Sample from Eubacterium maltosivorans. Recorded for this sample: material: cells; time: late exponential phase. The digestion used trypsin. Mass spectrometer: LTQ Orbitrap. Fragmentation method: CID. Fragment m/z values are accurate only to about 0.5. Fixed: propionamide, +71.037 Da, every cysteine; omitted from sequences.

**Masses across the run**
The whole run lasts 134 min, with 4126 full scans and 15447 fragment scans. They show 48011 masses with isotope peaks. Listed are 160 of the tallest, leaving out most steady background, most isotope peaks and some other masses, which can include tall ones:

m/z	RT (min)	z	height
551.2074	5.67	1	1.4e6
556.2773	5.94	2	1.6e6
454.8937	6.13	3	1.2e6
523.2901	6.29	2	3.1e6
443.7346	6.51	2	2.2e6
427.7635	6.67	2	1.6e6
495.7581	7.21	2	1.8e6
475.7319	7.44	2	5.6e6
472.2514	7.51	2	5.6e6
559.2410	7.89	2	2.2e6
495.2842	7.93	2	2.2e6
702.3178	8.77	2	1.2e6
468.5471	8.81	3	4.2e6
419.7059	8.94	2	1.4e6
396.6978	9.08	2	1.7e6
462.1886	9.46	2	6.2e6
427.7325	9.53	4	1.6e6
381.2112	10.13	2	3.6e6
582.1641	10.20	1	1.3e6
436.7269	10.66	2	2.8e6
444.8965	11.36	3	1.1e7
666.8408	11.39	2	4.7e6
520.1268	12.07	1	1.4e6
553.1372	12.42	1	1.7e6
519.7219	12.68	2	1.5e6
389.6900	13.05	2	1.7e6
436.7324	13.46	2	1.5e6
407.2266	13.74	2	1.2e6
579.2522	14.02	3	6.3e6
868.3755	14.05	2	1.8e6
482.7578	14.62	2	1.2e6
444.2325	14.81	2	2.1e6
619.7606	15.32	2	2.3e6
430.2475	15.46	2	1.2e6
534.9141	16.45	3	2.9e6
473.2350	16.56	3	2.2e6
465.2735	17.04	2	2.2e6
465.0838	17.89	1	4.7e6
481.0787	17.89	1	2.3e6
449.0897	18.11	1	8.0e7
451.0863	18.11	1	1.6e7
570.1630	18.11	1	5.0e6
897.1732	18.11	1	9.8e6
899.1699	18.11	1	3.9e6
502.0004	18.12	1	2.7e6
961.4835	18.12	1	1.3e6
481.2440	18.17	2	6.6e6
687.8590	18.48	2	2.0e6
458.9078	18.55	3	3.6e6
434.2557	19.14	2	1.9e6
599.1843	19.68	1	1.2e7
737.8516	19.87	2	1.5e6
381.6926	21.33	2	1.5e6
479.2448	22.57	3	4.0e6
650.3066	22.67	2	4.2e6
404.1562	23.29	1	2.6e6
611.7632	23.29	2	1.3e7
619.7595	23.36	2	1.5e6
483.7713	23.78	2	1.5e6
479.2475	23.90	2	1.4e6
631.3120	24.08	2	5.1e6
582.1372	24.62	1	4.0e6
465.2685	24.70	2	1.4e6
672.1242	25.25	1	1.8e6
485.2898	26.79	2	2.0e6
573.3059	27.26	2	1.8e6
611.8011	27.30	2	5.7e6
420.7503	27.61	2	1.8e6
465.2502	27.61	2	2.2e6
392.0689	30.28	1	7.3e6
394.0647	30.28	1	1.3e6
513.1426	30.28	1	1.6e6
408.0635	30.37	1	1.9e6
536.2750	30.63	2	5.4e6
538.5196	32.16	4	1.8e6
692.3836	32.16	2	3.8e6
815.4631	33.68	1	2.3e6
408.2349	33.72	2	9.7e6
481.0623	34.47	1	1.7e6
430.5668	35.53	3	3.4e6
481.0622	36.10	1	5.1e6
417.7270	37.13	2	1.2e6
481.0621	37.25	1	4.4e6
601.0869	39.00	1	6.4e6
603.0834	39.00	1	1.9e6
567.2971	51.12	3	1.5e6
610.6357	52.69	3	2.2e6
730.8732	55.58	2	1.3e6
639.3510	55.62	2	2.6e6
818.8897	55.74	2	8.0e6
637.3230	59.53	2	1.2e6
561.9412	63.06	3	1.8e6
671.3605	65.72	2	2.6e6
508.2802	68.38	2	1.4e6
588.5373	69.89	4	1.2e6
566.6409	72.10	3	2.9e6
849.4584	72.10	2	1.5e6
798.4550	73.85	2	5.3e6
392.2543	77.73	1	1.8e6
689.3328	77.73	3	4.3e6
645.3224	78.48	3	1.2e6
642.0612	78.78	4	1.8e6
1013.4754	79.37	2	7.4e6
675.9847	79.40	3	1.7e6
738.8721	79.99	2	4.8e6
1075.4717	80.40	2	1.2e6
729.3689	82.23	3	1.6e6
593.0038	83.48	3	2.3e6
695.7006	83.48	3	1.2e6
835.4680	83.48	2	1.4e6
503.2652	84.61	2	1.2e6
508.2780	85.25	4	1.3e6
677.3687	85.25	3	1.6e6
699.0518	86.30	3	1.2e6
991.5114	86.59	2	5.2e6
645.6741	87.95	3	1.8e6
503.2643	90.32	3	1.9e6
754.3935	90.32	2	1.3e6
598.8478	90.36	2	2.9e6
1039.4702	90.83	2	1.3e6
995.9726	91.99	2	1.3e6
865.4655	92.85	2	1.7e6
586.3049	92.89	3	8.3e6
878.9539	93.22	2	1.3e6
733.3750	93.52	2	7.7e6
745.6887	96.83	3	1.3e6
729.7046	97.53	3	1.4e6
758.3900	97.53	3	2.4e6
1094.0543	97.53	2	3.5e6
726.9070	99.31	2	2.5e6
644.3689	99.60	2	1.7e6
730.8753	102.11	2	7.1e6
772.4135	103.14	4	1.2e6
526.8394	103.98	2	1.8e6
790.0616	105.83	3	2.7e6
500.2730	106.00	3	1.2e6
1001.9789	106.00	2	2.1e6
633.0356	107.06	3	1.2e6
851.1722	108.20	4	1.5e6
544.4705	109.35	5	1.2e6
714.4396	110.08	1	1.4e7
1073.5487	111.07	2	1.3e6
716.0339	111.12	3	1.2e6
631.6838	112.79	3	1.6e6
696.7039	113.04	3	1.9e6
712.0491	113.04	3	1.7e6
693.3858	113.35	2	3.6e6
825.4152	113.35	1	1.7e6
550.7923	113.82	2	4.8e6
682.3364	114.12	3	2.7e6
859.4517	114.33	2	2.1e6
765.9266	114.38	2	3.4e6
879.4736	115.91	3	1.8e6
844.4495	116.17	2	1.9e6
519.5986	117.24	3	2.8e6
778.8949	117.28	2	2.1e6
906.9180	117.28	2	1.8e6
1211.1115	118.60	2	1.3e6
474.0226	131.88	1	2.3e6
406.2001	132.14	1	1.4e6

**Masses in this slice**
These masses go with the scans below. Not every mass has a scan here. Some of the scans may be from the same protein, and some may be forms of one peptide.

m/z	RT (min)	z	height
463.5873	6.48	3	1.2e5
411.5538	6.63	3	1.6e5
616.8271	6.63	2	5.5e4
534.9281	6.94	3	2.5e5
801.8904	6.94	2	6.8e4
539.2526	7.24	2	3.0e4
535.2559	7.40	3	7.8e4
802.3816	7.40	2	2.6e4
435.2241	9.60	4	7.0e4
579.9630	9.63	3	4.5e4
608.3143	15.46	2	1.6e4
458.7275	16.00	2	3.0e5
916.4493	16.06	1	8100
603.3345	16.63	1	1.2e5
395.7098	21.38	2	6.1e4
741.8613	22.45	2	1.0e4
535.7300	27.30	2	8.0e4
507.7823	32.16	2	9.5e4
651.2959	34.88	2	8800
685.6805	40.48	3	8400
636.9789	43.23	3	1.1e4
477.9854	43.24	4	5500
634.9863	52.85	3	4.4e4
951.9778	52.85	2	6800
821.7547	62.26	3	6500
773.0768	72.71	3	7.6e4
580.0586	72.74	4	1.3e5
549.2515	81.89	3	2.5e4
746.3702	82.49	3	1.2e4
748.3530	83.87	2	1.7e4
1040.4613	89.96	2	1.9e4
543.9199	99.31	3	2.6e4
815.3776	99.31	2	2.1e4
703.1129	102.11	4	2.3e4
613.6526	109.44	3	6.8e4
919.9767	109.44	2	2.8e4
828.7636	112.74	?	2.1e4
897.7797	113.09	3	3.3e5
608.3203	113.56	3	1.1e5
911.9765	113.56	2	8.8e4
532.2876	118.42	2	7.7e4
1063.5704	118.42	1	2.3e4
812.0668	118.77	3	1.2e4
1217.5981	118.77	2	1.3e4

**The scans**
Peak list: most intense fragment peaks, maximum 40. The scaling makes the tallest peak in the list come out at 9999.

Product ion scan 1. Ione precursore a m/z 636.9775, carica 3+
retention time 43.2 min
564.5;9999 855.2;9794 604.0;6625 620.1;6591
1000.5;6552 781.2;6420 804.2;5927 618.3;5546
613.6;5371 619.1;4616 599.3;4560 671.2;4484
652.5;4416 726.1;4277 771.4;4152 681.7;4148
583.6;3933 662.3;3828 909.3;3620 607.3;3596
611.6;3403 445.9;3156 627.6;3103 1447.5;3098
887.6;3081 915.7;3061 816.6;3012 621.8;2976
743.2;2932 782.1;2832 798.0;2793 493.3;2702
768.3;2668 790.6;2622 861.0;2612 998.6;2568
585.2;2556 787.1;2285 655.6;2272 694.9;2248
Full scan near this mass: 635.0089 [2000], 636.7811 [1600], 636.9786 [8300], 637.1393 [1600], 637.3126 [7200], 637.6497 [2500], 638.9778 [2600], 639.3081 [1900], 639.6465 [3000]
Call: AEEEKDNAIKEMSSSIK (almost certain)
Protein: ATPase (CPZ25_004470, A0A4P9C583)
Ions assigned:
613.6  y16³⁺
652.5  y6
662.3  y12²⁺
694.9  b12²⁺
726.1  y13²⁺
781.2  y7
790.6  y14²⁺
816.6  b7 or b15-H2O²⁺
855.2  y15²⁺
887.6  b8
909.3  y8
1000.5  b9

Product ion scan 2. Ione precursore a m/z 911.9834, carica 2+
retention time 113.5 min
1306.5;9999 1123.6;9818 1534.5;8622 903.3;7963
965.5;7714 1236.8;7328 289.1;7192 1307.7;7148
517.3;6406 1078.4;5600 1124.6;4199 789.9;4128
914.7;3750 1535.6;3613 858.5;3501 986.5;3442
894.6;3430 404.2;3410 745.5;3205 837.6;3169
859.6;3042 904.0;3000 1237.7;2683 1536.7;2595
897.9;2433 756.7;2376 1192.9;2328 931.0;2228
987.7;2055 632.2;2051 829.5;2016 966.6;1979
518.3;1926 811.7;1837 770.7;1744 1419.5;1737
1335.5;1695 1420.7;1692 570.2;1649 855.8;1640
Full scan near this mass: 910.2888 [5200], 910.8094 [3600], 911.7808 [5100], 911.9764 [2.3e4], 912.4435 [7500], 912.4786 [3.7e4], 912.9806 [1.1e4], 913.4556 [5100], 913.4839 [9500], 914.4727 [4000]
Call: MINEVLHQIIDLDNR (almost certain)
Protein: ATPase (CPZ25_004470, A0A4P9C583)
Ions assigned:
289.1  y2
404.2  y3
517.3  y4
518.3  y4+i
570.2  b5-NH3
632.2  y5
745.5  y6
789.9  y13²⁺
837.6  b7 or y14-H2O²⁺
858.5  y7
903.3  precursor-H2O²⁺
965.5  b8
966.6  b8+i
986.5  y8
987.7  y8+i
1078.4  b9
1123.6  y9
1124.6  y9+i
1236.8  y10
1237.7  y10+i
1306.5  b11
1307.7  b11+i
1335.5  y11
1419.5  b12
1420.7  b12+i
1534.5  b13
1535.6  b13+i

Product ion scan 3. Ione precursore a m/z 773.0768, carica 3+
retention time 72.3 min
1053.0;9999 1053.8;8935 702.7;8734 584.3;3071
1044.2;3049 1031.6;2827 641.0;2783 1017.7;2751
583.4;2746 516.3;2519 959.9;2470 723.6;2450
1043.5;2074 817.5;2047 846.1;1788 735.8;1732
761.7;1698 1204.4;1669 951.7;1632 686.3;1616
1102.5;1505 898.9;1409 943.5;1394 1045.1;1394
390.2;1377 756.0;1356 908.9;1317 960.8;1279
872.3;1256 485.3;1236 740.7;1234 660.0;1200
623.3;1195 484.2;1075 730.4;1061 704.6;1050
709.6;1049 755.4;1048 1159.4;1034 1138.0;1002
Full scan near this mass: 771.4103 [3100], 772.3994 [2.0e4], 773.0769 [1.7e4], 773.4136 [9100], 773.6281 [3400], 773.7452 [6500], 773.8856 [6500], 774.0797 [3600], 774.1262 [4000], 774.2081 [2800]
Call: IVADTKDELKEEETNVITAAK (highly likely)
Protein: ATPase (CPZ25_004470, A0A4P9C583)
Ions assigned:
390.2  y4
485.3  y5-H2O
584.3  y6-H2O
686.3  b12²⁺
702.7  y19³⁺
723.6  y13²⁺
817.5  y8
872.3  b8
898.9  b16-H2O²⁺
959.9  y17²⁺
1017.7  y18²⁺
1044.2  y19-H2O²⁺
1053.0  y19²⁺
1102.5  y20²⁺
1204.4  y11

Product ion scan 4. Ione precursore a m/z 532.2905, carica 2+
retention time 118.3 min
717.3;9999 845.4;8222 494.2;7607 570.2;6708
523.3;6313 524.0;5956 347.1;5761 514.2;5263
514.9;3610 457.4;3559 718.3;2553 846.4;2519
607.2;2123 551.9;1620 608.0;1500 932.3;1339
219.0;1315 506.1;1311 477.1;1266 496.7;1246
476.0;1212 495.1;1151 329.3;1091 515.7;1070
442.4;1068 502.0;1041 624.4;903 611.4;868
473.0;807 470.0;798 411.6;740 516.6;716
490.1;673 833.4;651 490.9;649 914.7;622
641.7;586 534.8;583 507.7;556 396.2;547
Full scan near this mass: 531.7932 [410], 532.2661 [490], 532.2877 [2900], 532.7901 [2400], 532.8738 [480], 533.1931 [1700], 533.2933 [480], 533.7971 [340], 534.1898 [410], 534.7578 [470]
Call: VLDELFQSI (almost certain)
Protein: ATPase (CPZ25_004470, A0A4P9C583)
Ions assigned:
219.0  y2
347.1  y3
477.1  y4-NH3
494.2  y4
495.1  y4+i
523.3  precursor-H2O²⁺
524.0  precursor-NH3²⁺
570.2  b5
607.2  y5
717.3  b6
833.4  y7-H2O
845.4  b7
846.4  b7+i
932.3  b8

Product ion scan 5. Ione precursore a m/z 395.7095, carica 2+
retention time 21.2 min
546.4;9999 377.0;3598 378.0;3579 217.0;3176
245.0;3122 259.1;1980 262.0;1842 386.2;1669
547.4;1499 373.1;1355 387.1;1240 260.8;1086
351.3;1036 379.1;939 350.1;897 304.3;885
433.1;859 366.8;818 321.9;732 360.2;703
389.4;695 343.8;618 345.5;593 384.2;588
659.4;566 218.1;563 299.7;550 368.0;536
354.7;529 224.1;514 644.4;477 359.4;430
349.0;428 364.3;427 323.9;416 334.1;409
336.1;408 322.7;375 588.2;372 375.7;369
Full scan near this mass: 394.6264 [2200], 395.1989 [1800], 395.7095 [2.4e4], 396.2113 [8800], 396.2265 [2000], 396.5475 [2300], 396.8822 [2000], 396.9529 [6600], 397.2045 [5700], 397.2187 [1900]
Call: CVVVGDK (about even)
Protein: 4-hydroxythreonine-4-phosphate dehydrogenase PdxA (CPZ25_000950, A0A4P9C3T6), if the peptide is right
Ions assigned:
259.1  y5²⁺
262.0  y2
373.1  b3
644.4  b6

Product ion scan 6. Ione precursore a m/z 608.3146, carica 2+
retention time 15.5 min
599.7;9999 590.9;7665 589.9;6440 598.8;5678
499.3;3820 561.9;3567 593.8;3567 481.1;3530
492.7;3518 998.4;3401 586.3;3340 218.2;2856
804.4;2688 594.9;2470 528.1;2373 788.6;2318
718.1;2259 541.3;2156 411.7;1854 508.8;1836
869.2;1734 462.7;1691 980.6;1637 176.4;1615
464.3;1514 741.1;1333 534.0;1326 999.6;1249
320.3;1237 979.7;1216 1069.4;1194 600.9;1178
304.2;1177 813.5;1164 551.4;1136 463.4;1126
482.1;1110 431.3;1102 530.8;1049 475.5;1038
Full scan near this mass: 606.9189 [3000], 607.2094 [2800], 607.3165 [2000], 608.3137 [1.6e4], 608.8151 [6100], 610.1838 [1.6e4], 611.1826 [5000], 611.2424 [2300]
Call: [-17.0265]-QAQTSIEKEAK (almost certain)
Protein: Small ribosomal subunit protein uS2 (rpsB, A0A2A5TA28)
Ions assigned:
218.2  y2
481.1  b5-H2O
499.3  b5
599.7  precursor-H2O²⁺
741.1  b7
804.4  y7
869.2  b8
998.4  b9
1069.4  b10

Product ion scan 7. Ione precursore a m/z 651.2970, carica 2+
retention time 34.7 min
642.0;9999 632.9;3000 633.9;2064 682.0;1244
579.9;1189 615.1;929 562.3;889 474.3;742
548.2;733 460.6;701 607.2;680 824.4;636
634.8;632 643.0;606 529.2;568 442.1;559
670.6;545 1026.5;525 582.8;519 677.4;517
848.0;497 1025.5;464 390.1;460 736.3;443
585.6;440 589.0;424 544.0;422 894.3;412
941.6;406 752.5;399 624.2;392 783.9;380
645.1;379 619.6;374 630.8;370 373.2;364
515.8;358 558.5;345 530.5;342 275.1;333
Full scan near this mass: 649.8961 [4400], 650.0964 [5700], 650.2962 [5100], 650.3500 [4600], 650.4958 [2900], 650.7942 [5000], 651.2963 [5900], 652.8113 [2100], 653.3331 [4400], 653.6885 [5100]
Call: no reliable match

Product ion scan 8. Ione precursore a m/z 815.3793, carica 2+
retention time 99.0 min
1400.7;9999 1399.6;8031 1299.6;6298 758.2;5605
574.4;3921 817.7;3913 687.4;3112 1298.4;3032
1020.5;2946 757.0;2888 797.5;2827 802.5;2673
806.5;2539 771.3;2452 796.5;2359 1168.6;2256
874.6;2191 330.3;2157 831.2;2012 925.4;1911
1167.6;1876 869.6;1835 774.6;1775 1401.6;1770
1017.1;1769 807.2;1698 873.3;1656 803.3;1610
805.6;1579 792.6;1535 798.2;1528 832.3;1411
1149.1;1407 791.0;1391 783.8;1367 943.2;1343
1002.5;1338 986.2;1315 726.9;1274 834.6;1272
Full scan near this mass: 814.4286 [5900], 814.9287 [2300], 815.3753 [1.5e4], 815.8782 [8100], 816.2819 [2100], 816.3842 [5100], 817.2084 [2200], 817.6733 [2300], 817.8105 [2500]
Call: DTMDFFADIPSKDK (almost certain)
Protein: Alpha/beta hydrolase (CPZ25_016475, A0A4P9CB59)
Ions assigned:
574.4  y5
687.4  y6
757.0  b6
758.2  y13²⁺
802.5  y7
803.3  y7+i
806.5  precursor-H2O²⁺
873.3  y8
925.4  b8-H2O
943.2  b8
1002.5  y9-H2O
1020.5  y9
1167.6  y10

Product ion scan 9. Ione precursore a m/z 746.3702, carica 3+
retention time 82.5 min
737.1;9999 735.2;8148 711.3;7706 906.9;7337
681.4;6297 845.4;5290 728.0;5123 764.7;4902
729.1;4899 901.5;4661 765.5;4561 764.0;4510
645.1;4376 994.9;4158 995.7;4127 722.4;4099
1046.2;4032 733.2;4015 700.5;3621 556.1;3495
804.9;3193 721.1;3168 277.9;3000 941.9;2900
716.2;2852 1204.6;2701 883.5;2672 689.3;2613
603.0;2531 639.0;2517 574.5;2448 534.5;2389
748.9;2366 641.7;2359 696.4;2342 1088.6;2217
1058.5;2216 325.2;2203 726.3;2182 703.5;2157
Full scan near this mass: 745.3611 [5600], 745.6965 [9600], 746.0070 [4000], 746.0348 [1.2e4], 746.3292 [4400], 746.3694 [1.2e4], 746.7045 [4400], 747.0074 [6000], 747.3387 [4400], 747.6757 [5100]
Call: no peptide assigned

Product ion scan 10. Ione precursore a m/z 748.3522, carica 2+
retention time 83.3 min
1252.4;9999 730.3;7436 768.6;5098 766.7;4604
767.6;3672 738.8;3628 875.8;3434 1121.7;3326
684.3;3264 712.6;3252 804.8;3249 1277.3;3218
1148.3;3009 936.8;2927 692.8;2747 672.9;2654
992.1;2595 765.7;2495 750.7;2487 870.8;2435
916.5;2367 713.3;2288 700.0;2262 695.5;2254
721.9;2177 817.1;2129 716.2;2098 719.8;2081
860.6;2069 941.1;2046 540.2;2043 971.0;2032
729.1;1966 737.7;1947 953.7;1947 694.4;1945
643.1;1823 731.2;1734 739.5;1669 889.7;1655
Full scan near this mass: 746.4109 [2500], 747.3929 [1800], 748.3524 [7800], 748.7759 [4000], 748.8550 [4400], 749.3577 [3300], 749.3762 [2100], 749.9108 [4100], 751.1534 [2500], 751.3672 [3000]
Call: AM[+15.9949]EEDGTFELLPK (highly likely)
Protein: Small ribosomal subunit protein uS2 (rpsB, A0A2A5TA28)
Ions assigned:
712.6  y12²⁺
729.1  y6-NH3
739.5  precursor-H2O²⁺
1148.3  y10
1252.4  b11
1277.3  y11

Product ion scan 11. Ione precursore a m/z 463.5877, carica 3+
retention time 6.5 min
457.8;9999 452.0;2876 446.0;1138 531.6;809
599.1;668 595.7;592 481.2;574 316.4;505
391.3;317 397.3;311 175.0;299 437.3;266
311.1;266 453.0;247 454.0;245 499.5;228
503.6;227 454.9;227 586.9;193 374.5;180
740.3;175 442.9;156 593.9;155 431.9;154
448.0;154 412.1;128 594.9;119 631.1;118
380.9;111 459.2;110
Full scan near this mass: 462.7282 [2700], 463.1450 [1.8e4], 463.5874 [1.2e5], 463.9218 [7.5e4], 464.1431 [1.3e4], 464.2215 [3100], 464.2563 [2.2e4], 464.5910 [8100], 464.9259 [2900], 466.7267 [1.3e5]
Call: QAQTSIEKEAKR (almost certain)
Protein: Small ribosomal subunit protein uS2 (rpsB, A0A2A5TA28)
Ions assigned:
316.4  y5²⁺
437.3  y7²⁺
457.8  precursor-H2O³⁺
481.2  y8²⁺
503.6  y4
531.6  y9²⁺
595.7  y10²⁺
599.1  b11-H2O²⁺

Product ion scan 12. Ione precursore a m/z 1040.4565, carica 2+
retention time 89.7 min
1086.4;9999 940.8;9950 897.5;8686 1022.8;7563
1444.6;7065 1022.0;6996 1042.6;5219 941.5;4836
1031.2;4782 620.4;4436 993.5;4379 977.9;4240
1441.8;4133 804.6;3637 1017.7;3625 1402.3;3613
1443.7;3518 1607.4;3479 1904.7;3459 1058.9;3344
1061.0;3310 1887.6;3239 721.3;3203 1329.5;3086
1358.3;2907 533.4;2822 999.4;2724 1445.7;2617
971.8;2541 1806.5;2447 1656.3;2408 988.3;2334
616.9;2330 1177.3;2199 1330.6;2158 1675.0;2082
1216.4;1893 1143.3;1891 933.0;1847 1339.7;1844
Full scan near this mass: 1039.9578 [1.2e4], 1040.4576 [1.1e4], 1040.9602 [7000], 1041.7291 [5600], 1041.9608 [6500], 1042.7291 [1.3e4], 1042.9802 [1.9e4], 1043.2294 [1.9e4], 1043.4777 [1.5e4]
Call: none found

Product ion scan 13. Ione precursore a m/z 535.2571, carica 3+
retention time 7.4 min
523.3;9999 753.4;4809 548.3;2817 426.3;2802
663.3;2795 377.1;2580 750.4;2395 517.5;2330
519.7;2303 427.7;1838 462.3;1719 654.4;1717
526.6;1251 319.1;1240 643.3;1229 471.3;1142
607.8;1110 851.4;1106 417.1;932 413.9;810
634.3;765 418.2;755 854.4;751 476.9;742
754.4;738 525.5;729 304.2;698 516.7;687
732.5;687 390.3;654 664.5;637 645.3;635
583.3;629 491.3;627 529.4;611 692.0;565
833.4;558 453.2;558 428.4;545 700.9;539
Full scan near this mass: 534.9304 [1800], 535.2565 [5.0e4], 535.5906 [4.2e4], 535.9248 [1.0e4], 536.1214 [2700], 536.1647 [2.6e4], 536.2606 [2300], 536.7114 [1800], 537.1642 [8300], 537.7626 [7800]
Call: TGHSTVAVTSDGTAN[+0.9840]GK (almost certain)
Protein: IMP dehydrogenase (CPZ25_008460, A0A4P9C9K0)
Ions assigned:
319.1  y3
377.1  b8²⁺
390.3  y4
426.3  y9²⁺
427.7  b9²⁺
462.3  b10-H2O²⁺
471.3  b10²⁺
491.3  y5
519.7  b11-H2O²⁺
548.3  y6
583.3  b6
607.8  b13²⁺
634.3  b14-H2O²⁺
643.3  b14²⁺
645.3  y7-H2O
654.4  b7
663.3  y7
664.5  y7+i
692.0  b15-H2O²⁺
700.9  b15²⁺
750.4  y8
753.4  b8
754.4  b8+i
833.4  y9-H2O
851.4  y9
854.4  b9

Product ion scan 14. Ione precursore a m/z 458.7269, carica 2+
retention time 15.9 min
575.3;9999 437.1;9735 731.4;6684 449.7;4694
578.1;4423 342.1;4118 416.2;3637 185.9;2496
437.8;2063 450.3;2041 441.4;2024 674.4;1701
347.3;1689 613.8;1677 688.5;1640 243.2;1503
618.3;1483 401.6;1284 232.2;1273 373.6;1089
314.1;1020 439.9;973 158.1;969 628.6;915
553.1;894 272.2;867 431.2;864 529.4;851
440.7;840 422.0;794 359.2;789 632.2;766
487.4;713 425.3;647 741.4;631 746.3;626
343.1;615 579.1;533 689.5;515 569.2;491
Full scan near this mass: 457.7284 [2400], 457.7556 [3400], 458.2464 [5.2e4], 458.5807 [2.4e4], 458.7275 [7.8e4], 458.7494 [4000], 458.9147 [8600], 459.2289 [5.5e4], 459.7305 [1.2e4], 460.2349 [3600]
Call: NAGVDIDGR (almost certain)
Protein: FAD-dependent oxidoreductase (CPZ25_007860, A0A4P9C973)
Ions assigned:
158.1  a2 or y1-NH3
232.2  y2
243.2  b3
347.3  y3
449.7  precursor-H2O²⁺
575.3  y5
674.4  y6
731.4  y7

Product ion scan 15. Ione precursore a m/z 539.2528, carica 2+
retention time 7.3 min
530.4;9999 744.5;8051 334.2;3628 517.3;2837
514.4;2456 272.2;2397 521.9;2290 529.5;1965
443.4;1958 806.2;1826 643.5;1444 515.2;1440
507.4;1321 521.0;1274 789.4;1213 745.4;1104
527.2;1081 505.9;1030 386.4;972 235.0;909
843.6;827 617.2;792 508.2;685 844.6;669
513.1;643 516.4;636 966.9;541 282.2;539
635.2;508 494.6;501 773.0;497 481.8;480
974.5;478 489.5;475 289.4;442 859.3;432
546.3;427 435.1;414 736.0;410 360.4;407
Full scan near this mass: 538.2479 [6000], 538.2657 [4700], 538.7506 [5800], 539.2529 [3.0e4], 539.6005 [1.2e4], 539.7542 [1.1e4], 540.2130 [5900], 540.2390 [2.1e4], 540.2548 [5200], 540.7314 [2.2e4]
Call: M[+15.9949]SVTEAGNPR (almost certain)
Protein: UPF0291 protein CPZ25_005440 (CPZ25_005440, A0A4P9C5Z3)
Ions assigned:
235.0  b2
272.2  y2
334.2  b3
386.4  y3
443.4  y4
514.4  y5
530.4  precursor-H2O²⁺
546.3  b5-H2O
643.5  y6
744.5  y7
745.4  y7+i
789.4  b8-NH3
806.2  b8
843.6  y8

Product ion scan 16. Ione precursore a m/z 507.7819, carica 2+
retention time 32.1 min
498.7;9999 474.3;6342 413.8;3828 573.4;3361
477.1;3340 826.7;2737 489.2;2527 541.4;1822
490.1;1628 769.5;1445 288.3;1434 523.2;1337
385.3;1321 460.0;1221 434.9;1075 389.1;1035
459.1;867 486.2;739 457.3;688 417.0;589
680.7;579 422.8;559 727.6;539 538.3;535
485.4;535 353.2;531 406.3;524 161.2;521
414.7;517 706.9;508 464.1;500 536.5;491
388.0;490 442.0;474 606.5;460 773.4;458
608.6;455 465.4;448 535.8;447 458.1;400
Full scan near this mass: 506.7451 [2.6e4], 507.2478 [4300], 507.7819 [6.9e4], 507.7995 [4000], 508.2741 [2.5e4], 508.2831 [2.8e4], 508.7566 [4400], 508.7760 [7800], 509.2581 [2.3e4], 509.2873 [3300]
Call: TSGPVVGELR (almost certain)
Protein: FAD-dependent oxidoreductase (CPZ25_007860, A0A4P9C973)
Ions assigned:
161.2  a2
288.3  y2
385.3  y7²⁺
413.8  y8²⁺
474.3  y4
498.7  precursor-H2O²⁺
523.2  b6-H2O
541.4  b6
573.4  y5
727.6  b8
769.5  y7
826.7  y8

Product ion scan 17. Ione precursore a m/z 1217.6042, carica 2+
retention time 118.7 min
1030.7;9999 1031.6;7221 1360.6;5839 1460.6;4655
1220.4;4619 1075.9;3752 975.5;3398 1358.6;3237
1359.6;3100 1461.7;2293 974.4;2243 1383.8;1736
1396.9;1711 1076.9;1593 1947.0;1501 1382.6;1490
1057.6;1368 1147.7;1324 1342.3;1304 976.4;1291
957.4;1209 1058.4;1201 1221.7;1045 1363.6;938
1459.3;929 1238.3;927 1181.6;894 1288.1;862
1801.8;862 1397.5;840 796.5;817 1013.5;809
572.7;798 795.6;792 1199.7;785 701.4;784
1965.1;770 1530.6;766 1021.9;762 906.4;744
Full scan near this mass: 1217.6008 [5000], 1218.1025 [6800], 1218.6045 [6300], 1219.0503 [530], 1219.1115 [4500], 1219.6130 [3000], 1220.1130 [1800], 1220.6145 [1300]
Call: AGFVPSDSNVTPDATMQDILDLK (highly likely)
Protein: IMP dehydrogenase (CPZ25_008460, A0A4P9C9K0)
Ions assigned:
957.4  b10-NH3
974.4  b10
975.5  y8
976.4  y8+i
1030.7  y19²⁺
1057.6  b11-H2O
1147.7  y10
1358.6  b14
1460.6  y13
1461.7  y13+i
1947.0  b19

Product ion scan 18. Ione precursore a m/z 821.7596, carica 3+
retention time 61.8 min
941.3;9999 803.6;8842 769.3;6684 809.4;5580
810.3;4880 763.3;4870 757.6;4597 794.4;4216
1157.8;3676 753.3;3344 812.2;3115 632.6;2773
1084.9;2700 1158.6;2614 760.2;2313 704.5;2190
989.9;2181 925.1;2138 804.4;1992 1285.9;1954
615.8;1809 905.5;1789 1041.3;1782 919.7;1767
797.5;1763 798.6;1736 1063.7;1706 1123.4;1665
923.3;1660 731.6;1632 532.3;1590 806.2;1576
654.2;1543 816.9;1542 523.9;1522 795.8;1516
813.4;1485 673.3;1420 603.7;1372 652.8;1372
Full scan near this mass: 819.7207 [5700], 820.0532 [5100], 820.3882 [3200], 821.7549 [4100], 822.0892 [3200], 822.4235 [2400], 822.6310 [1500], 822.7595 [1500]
Call: TGHSTVAVTSDGTAN[+0.9840]GKFVGIVTSR (more likely than not)
Protein: IMP dehydrogenase (CPZ25_008460, A0A4P9C9K0), if the peptide is right
Ions assigned:
532.3  y10²⁺
632.6  y6
654.2  b7
704.5  y14²⁺
731.6  y7
769.3  y23³⁺
905.5  y18²⁺
941.3  y19²⁺
1041.3  y21²⁺
1063.7  y10
1084.9  y22²⁺

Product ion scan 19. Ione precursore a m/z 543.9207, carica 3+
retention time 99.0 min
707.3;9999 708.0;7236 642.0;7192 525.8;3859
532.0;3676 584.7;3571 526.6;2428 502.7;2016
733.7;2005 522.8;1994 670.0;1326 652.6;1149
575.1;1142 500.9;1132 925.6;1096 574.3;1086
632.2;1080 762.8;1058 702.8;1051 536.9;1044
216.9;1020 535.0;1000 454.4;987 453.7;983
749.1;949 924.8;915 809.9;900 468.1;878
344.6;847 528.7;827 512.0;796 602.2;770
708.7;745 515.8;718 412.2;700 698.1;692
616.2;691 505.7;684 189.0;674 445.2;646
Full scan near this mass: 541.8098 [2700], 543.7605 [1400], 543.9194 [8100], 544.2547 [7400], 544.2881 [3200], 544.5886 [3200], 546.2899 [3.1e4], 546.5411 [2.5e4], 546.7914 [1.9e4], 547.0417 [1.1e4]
Call: DTMDFFADIPSKDK (highly likely)
Protein: Alpha/beta hydrolase (CPZ25_016475, A0A4P9CB59)
Ions assigned:
189.0  a2
216.9  b2
445.2  b4-H2O
505.7  y13³⁺
528.7  b9²⁺
574.3  y5
584.7  y10²⁺
642.0  y11²⁺
707.3  y12²⁺

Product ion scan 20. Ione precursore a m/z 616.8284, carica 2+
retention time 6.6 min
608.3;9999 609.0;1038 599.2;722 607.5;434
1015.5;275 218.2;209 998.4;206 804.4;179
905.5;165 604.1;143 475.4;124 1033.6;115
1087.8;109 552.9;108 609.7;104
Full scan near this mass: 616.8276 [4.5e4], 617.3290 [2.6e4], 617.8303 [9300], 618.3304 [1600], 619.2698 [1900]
Call: QAQTSIEKEAK (almost certain)
Protein: Small ribosomal subunit protein uS2 (rpsB, A0A2A5TA28)
Ions assigned:
218.2  y2
804.4  y7
905.5  y8
998.4  b9-NH3
1033.6  y9

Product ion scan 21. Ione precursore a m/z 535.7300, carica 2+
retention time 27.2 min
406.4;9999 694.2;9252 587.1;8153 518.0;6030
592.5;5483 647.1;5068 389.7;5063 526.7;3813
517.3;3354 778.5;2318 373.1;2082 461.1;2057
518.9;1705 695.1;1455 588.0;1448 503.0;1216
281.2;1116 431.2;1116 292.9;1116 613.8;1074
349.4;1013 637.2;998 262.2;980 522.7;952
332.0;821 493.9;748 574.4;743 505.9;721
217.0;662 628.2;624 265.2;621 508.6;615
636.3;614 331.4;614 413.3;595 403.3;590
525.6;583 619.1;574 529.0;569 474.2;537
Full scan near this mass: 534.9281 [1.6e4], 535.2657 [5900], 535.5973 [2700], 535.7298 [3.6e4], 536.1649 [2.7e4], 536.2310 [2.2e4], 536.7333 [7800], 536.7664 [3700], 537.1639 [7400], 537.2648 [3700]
Call: EYWGEGSSR (almost certain)
Protein: IMP dehydrogenase (CPZ25_008460, A0A4P9C9K0)
Ions assigned:
262.2  y2
265.2  a2
331.4  y3-H2O
349.4  y3
389.7  y7²⁺
406.4  y4
461.1  b3-H2O
526.7  precursor-H2O²⁺
574.4  y6-H2O
592.5  y6
778.5  y7

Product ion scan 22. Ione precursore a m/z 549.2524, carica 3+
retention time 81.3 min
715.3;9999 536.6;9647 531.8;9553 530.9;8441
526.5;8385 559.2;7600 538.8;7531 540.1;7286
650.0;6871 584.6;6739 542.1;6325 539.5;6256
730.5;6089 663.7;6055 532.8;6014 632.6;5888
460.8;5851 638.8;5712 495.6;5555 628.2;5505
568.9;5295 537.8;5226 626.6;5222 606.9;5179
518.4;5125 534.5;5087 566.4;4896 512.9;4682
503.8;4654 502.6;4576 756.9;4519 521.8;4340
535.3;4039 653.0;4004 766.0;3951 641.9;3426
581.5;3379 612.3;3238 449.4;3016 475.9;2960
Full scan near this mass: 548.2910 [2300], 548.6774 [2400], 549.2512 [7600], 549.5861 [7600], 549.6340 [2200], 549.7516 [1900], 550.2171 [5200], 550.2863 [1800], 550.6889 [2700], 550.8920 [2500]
Call: DTM[+15.9949]DFFADIPSKDK (highly likely)
Protein: Alpha/beta hydrolase (CPZ25_016475, A0A4P9CB59)
Ions assigned:
641.9  y11²⁺
715.3  y12²⁺
766.0  y13²⁺

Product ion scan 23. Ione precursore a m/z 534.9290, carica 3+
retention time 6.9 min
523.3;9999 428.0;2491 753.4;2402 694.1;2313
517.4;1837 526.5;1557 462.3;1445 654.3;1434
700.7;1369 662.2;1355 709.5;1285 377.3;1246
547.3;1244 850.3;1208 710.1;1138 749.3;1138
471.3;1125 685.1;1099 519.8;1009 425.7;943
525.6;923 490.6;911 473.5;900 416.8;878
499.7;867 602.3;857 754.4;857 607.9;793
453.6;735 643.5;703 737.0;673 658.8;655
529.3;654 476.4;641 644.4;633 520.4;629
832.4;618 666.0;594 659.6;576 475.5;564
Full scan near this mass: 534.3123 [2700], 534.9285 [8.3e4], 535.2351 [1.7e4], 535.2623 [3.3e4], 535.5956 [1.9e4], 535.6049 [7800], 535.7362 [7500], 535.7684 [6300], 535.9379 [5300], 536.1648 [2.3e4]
Relative to scan 13, the neutral mass is about 0.98 Da lighter. Shared peaks include that scan's b8, b8²⁺, b9²⁺, b10²⁺, b13²⁺ and b14²⁺.
Call: TGHSTVAVTSDGTANGK (almost certain)
Protein: IMP dehydrogenase (CPZ25_008460, A0A4P9C9K0)
Ions assigned:
377.3  b8²⁺
425.7  y9²⁺
428.0  b9²⁺
462.3  b10-H2O²⁺
471.3  b10²⁺
475.5  y10²⁺
519.8  b11-H2O²⁺
547.3  y6
607.9  b13²⁺
643.5  b14²⁺
654.3  b7 or y14²⁺
662.2  y7
749.3  y8
753.4  b8
754.4  b8+i
832.4  y9-H2O
850.3  y9

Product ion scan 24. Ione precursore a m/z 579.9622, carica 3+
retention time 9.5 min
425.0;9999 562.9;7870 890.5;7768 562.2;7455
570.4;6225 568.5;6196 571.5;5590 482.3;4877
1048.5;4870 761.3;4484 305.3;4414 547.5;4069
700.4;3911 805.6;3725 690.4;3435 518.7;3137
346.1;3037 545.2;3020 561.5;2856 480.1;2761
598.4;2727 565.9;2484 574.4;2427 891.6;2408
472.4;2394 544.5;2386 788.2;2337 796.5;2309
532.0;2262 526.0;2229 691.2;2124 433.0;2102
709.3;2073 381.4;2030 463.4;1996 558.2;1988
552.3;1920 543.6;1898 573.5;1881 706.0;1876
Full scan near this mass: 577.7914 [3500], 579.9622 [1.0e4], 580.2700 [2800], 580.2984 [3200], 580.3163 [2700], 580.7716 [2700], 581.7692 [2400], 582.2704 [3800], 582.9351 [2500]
Call: ALREQYESAKQESAK (almost certain)
Protein: ATPase (CPZ25_004470, A0A4P9C583)
Ions assigned:
305.3  y3
381.4  y7²⁺ or b6²⁺
425.0  y8²⁺
518.7  y13³⁺
562.2  y5
598.4  b5
690.4  y6
796.5  b14²⁺
890.5  b7
891.6  b7+i
1048.5  b9

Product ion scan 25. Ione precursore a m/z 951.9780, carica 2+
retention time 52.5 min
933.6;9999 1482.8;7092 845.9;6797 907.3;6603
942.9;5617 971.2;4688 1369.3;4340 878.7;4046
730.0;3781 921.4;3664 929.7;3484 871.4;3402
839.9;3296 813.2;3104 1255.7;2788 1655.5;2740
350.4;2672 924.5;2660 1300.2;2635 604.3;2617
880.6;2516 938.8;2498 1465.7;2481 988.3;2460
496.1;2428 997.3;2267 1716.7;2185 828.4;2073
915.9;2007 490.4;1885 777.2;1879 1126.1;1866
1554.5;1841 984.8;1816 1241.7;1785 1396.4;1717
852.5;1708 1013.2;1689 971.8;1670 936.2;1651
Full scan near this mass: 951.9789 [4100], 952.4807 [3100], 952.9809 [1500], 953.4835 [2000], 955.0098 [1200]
Call: IVHAINEEDGYTAIETK (almost certain)
Protein: FAD-dependent oxidoreductase (CPZ25_007860, A0A4P9C973)
Ions assigned:
350.4  b3
490.4  y4
777.2  b7 or y14²⁺
828.4  b15²⁺
845.9  y15²⁺
942.9  precursor-H2O²⁺
997.3  y9
1241.7  b11
1255.7  y11
1369.3  y12
1465.7  y13-NH3
1482.8  y13

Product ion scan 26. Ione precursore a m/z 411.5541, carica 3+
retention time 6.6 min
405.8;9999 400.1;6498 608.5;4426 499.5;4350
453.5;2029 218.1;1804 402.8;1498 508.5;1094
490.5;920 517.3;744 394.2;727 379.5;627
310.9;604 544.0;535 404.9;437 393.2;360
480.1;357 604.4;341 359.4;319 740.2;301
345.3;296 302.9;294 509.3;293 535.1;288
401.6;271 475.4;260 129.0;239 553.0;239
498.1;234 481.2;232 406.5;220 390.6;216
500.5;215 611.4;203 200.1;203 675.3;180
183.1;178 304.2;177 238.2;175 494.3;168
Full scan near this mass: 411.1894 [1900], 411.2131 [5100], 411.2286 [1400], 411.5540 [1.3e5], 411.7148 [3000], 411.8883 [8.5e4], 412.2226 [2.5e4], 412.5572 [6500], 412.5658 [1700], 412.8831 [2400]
Compared with scan 11, the neutral mass is about 156.10 Da lighter. Moved by the same mass, divided by the ion's charge: that scan's y7²⁺ to 359.4 (y6²⁺ here), y8²⁺ to 402.8 (y7²⁺ here), y9²⁺ to 453.5 (y8²⁺ here), y10²⁺ to 517.3 (y9²⁺ here).
Call: QAQTSIEKEAK (almost certain)
Protein: Small ribosomal subunit protein uS2 (rpsB, A0A2A5TA28)
Ions assigned:
200.1  b2
218.1  y2
359.4  y6²⁺
402.8  y7²⁺
405.8  precursor-H2O³⁺
453.5  y8²⁺
475.4  y4
499.5  b9-H2O²⁺
508.5  b9²⁺ or y9-H2O²⁺
517.3  y9²⁺
553.0  y10²⁺
604.4  y5
611.4  b6-H2O

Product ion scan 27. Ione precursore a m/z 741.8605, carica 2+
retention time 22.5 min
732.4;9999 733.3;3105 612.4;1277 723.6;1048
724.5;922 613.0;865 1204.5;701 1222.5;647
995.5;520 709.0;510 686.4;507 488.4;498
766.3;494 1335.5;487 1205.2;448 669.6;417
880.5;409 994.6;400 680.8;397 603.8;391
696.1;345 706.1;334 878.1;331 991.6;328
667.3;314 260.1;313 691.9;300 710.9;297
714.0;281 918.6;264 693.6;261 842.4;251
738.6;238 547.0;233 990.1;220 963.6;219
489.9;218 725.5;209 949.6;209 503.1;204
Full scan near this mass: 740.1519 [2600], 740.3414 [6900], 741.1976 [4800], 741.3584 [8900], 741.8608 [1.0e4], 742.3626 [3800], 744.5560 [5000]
Call: EESKQNYDVEIK at M+1 (almost certain)
Protein: ATPase (CPZ25_004470, A0A4P9C583)
Ions assigned:
260.1  y2
488.4  y4
612.4  y10²⁺
732.4  precursor-H2O²⁺
766.3  y6
880.5  y7
991.6  y8-NH3
994.6  b8
1204.5  b10-H2O
1222.5  b10

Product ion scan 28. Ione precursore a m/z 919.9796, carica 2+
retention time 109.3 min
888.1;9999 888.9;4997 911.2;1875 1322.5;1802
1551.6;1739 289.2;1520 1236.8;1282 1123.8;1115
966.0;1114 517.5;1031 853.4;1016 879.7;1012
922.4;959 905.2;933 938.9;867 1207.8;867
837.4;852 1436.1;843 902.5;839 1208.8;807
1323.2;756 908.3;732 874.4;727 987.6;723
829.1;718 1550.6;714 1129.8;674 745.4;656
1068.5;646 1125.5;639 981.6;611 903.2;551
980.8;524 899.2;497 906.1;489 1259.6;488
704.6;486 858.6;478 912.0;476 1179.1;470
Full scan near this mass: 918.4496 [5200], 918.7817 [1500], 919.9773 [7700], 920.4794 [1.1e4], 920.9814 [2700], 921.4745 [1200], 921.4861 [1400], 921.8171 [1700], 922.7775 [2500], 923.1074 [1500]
Relative to scan 2, this peptide measures about 15.99 Da heavier. Shared peaks include that scan's y2, y4, y6, y7, y9 and y10. Shifted by that mass: that scan's b8 to 981.6.
Call: M[+15.9949]INEVLHQIIDLDNR (almost certain)
Protein: ATPase (CPZ25_004470, A0A4P9C583)
Ions assigned:
289.2  y2
517.5  y4
745.4  y6
853.4  b7
858.6  y7
911.2  precursor-H2O²⁺
981.6  b8
1123.8  y9
1207.8  b10
1208.8  b10+i
1236.8  y10
1436.1  b12

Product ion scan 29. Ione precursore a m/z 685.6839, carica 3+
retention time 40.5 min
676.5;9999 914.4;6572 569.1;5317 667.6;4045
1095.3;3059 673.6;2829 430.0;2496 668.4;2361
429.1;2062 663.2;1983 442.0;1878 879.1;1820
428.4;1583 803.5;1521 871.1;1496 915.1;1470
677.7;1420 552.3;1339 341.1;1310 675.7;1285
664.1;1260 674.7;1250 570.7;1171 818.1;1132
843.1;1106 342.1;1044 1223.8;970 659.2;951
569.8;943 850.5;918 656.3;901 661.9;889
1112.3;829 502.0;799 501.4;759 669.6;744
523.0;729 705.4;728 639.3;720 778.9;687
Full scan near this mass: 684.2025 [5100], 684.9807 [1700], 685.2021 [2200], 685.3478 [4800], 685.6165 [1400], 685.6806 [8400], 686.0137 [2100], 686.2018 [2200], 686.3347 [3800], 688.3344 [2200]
Call: unknown

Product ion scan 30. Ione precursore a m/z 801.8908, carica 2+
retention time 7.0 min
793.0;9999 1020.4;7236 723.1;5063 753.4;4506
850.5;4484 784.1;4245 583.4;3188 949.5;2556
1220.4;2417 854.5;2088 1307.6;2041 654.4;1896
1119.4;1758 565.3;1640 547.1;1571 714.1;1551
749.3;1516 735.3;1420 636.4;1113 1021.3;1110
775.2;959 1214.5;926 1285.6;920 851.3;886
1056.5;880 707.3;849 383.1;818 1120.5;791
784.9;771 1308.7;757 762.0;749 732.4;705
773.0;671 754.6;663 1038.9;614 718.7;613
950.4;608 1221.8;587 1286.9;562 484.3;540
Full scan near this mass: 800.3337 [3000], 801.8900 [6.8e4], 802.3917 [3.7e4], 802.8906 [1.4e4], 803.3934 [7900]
The same neutral mass as scan 23, at another charge and at about the same time. Recurring here: scan 23's b8, y6, y8 and y9.
Call: TGHSTVAVTSDGTANGK (almost certain)
Protein: IMP dehydrogenase (CPZ25_008460, A0A4P9C9K0)
Ions assigned:
383.1  b4
484.3  b5
547.1  y6
565.3  b6-H2O
583.4  b6
636.4  b7-H2O
654.4  b7 or y14²⁺
714.1  y15-H2O²⁺
723.1  y15²⁺
732.4  y8-NH3
735.3  b8-H2O
749.3  y8
753.4  b8
793.0  precursor-H2O²⁺
850.5  y9
851.3  y9+i
854.5  b9
949.5  y10
950.4  y10+i
1020.4  y11
1021.3  y11+i
1056.5  b11
1119.4  y12
1120.5  y12+i
1214.5  b13
1220.4  y13
1285.6  b14
1307.6  y14
1308.7  y14+i

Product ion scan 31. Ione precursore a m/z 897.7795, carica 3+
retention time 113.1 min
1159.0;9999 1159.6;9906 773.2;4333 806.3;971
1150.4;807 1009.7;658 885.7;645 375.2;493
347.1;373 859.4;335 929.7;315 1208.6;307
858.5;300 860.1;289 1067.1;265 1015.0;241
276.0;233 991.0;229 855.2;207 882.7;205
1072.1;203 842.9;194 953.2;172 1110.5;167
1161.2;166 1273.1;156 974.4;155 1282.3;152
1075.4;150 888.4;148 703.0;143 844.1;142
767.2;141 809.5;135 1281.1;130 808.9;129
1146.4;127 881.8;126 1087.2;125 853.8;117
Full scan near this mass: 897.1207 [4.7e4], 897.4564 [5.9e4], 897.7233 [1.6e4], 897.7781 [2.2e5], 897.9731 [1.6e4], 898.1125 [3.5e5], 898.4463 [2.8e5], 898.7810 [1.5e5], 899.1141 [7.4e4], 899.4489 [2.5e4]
Call: AGFVPSDSNVTPDATMQDILDLKEK (almost certain)
Protein: IMP dehydrogenase (CPZ25_008460, A0A4P9C9K0)
Ions assigned:
347.1  a4
375.2  b4
773.2  y21³⁺
806.3  y22³⁺
855.2  y23³⁺
858.5  y7
859.4  y15²⁺
1009.7  y18²⁺
1067.1  y19²⁺
1150.4  y21-H2O²⁺ or y21-NH3²⁺
1159.0  y21²⁺

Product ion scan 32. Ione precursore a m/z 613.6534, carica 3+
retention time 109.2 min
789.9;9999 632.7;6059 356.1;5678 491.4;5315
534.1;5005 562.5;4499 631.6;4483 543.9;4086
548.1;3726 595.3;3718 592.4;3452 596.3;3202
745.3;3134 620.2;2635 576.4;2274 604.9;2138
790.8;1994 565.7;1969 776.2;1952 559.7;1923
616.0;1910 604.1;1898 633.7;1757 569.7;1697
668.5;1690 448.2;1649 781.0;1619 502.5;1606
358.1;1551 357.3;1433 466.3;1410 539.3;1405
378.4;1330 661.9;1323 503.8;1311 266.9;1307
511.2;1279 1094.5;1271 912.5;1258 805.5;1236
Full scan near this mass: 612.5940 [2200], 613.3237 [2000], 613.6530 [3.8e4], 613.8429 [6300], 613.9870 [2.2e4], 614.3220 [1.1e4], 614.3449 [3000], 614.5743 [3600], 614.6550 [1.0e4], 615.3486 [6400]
Relative to scan 2, the neutral mass is about 15.99 Da heavier. Shared peaks include scan 2's y6 and y13²⁺. Shifted by that mass: that scan's b9 to 1094.5.
Call: M[+15.9949]INEVLHQIIDLDNR (almost certain)
Protein: ATPase (CPZ25_004470, A0A4P9C583)
Ions assigned:
358.1  b3-NH3
491.4  b8²⁺
548.1  b9²⁺
562.5  y9²⁺
595.3  b10-H2O²⁺
604.1  b10²⁺
661.9  b11²⁺
668.5  y11²⁺
745.3  y6
776.2  b13²⁺
781.0  y13-H2O²⁺
789.9  y13²⁺
1094.5  b9

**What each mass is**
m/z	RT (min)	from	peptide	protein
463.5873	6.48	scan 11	QAQTSIEKEAKR	rpsB
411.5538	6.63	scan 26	QAQTSIEKEAK	rpsB
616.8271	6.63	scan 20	QAQTSIEKEAK	rpsB
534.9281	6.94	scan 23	TGHSTVAVTSDGTANGK	IMP dehydrogenase (A0A4P9C9K0)
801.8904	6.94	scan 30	TGHSTVAVTSDGTANGK	IMP dehydrogenase (A0A4P9C9K0)
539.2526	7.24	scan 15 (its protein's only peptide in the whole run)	M[+15.9949]SVTEAGNPR	UPF0291 protein CPZ25_005440 (A0A4P9C5Z3) (rests on one peptide)
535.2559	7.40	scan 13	TGHSTVAVTSDGTAN[+0.9840]GK	IMP dehydrogenase (A0A4P9C9K0)
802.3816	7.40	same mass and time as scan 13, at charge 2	TGHSTVAVTSDGTAN[+0.9840]GK	IMP dehydrogenase (A0A4P9C9K0)
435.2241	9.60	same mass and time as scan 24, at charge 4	ALREQYESAKQESAK	ATPase (A0A4P9C583)
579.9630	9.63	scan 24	ALREQYESAKQESAK	ATPase (A0A4P9C583)
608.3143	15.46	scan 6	[-17.0265]-QAQTSIEKEAK	rpsB
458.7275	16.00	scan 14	NAGVDIDGR	FAD-dependent oxidoreductase (A0A4P9C973)
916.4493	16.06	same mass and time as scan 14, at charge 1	NAGVDIDGR	FAD-dependent oxidoreductase (A0A4P9C973)
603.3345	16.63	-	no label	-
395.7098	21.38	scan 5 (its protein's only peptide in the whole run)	CVVVGDK (only a guess)	4-hydroxythreonine-4-phosphate dehydrogenase PdxA (A0A4P9C3T6), if the peptide is right (rests on one peptide)
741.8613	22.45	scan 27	EESKQNYDVEIK at M+1	ATPase (A0A4P9C583)
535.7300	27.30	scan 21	EYWGEGSSR	IMP dehydrogenase (A0A4P9C9K0)
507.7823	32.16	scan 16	TSGPVVGELR	FAD-dependent oxidoreductase (A0A4P9C973)
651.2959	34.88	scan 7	no label	-
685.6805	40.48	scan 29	no label	-
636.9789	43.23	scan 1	AEEEKDNAIKEMSSSIK	ATPase (A0A4P9C583)
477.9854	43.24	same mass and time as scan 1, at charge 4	AEEEKDNAIKEMSSSIK	ATPase (A0A4P9C583)
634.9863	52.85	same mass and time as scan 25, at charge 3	IVHAINEEDGYTAIETK	FAD-dependent oxidoreductase (A0A4P9C973)
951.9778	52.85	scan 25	IVHAINEEDGYTAIETK	FAD-dependent oxidoreductase (A0A4P9C973)
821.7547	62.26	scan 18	TGHSTVAVTSDGTAN[+0.9840]GKFVGIVTSR (uncertain)	IMP dehydrogenase (A0A4P9C9K0), if the peptide is right
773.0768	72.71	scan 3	IVADTKDELKEEETNVITAAK	ATPase (A0A4P9C583)
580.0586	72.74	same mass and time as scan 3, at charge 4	IVADTKDELKEEETNVITAAK	ATPase (A0A4P9C583)
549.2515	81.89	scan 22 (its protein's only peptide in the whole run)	DTM[+15.9949]DFFADIPSKDK	Alpha/beta hydrolase (A0A4P9CB59) (rests on one peptide)
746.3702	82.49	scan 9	no label	-
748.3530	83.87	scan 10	AM[+15.9949]EEDGTFELLPK	rpsB
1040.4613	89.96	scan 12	no label	-
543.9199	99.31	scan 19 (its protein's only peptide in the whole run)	DTMDFFADIPSKDK	Alpha/beta hydrolase (A0A4P9CB59) (rests on one peptide)
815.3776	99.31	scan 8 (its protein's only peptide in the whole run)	DTMDFFADIPSKDK	Alpha/beta hydrolase (A0A4P9CB59) (rests on one peptide)
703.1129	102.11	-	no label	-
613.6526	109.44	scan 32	M[+15.9949]INEVLHQIIDLDNR	ATPase (A0A4P9C583)
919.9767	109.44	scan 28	M[+15.9949]INEVLHQIIDLDNR	ATPase (A0A4P9C583)
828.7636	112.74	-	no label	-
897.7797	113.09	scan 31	AGFVPSDSNVTPDATMQDILDLKEK	IMP dehydrogenase (A0A4P9C9K0)
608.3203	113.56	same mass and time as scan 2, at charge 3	MINEVLHQIIDLDNR	ATPase (A0A4P9C583)
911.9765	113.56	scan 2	MINEVLHQIIDLDNR	ATPase (A0A4P9C583)
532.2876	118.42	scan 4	VLDELFQSI	ATPase (A0A4P9C583)
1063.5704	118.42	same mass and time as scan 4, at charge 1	VLDELFQSI	ATPase (A0A4P9C583)
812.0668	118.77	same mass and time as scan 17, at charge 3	AGFVPSDSNVTPDATMQDILDLK	IMP dehydrogenase (A0A4P9C9K0)
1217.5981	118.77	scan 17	AGFVPSDSNVTPDATMQDILDLK	IMP dehydrogenase (A0A4P9C9K0)

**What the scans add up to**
- Scans 1, 2, 3, 4, 24, 27, 28 and 32: 6 peptides of ATPase (CPZ25_004470, A0A4P9C583). These scans cover residues 1-15, 30-62, 64-95 and 97-105 of its 105 residues.
- Scans 6, 10, 11, 20 and 26: 3 peptides of Small ribosomal subunit protein uS2 (rpsB, A0A2A5TA28). These scans cover residues 75-86 and 119-131 of its 259 residues.
- Scans 13, 17, 21, 23, 30 and 31: 4 peptides of IMP dehydrogenase (CPZ25_008460, A0A4P9C9K0). These scans cover residues 101-142 and 404-412 of its 502 residues. Scan 18 may belong here too.
- Scans 14, 16 and 25: 3 peptides of FAD-dependent oxidoreductase (CPZ25_007860, A0A4P9C973). These scans cover residues 96-112 and 267-285 of its 424 residues.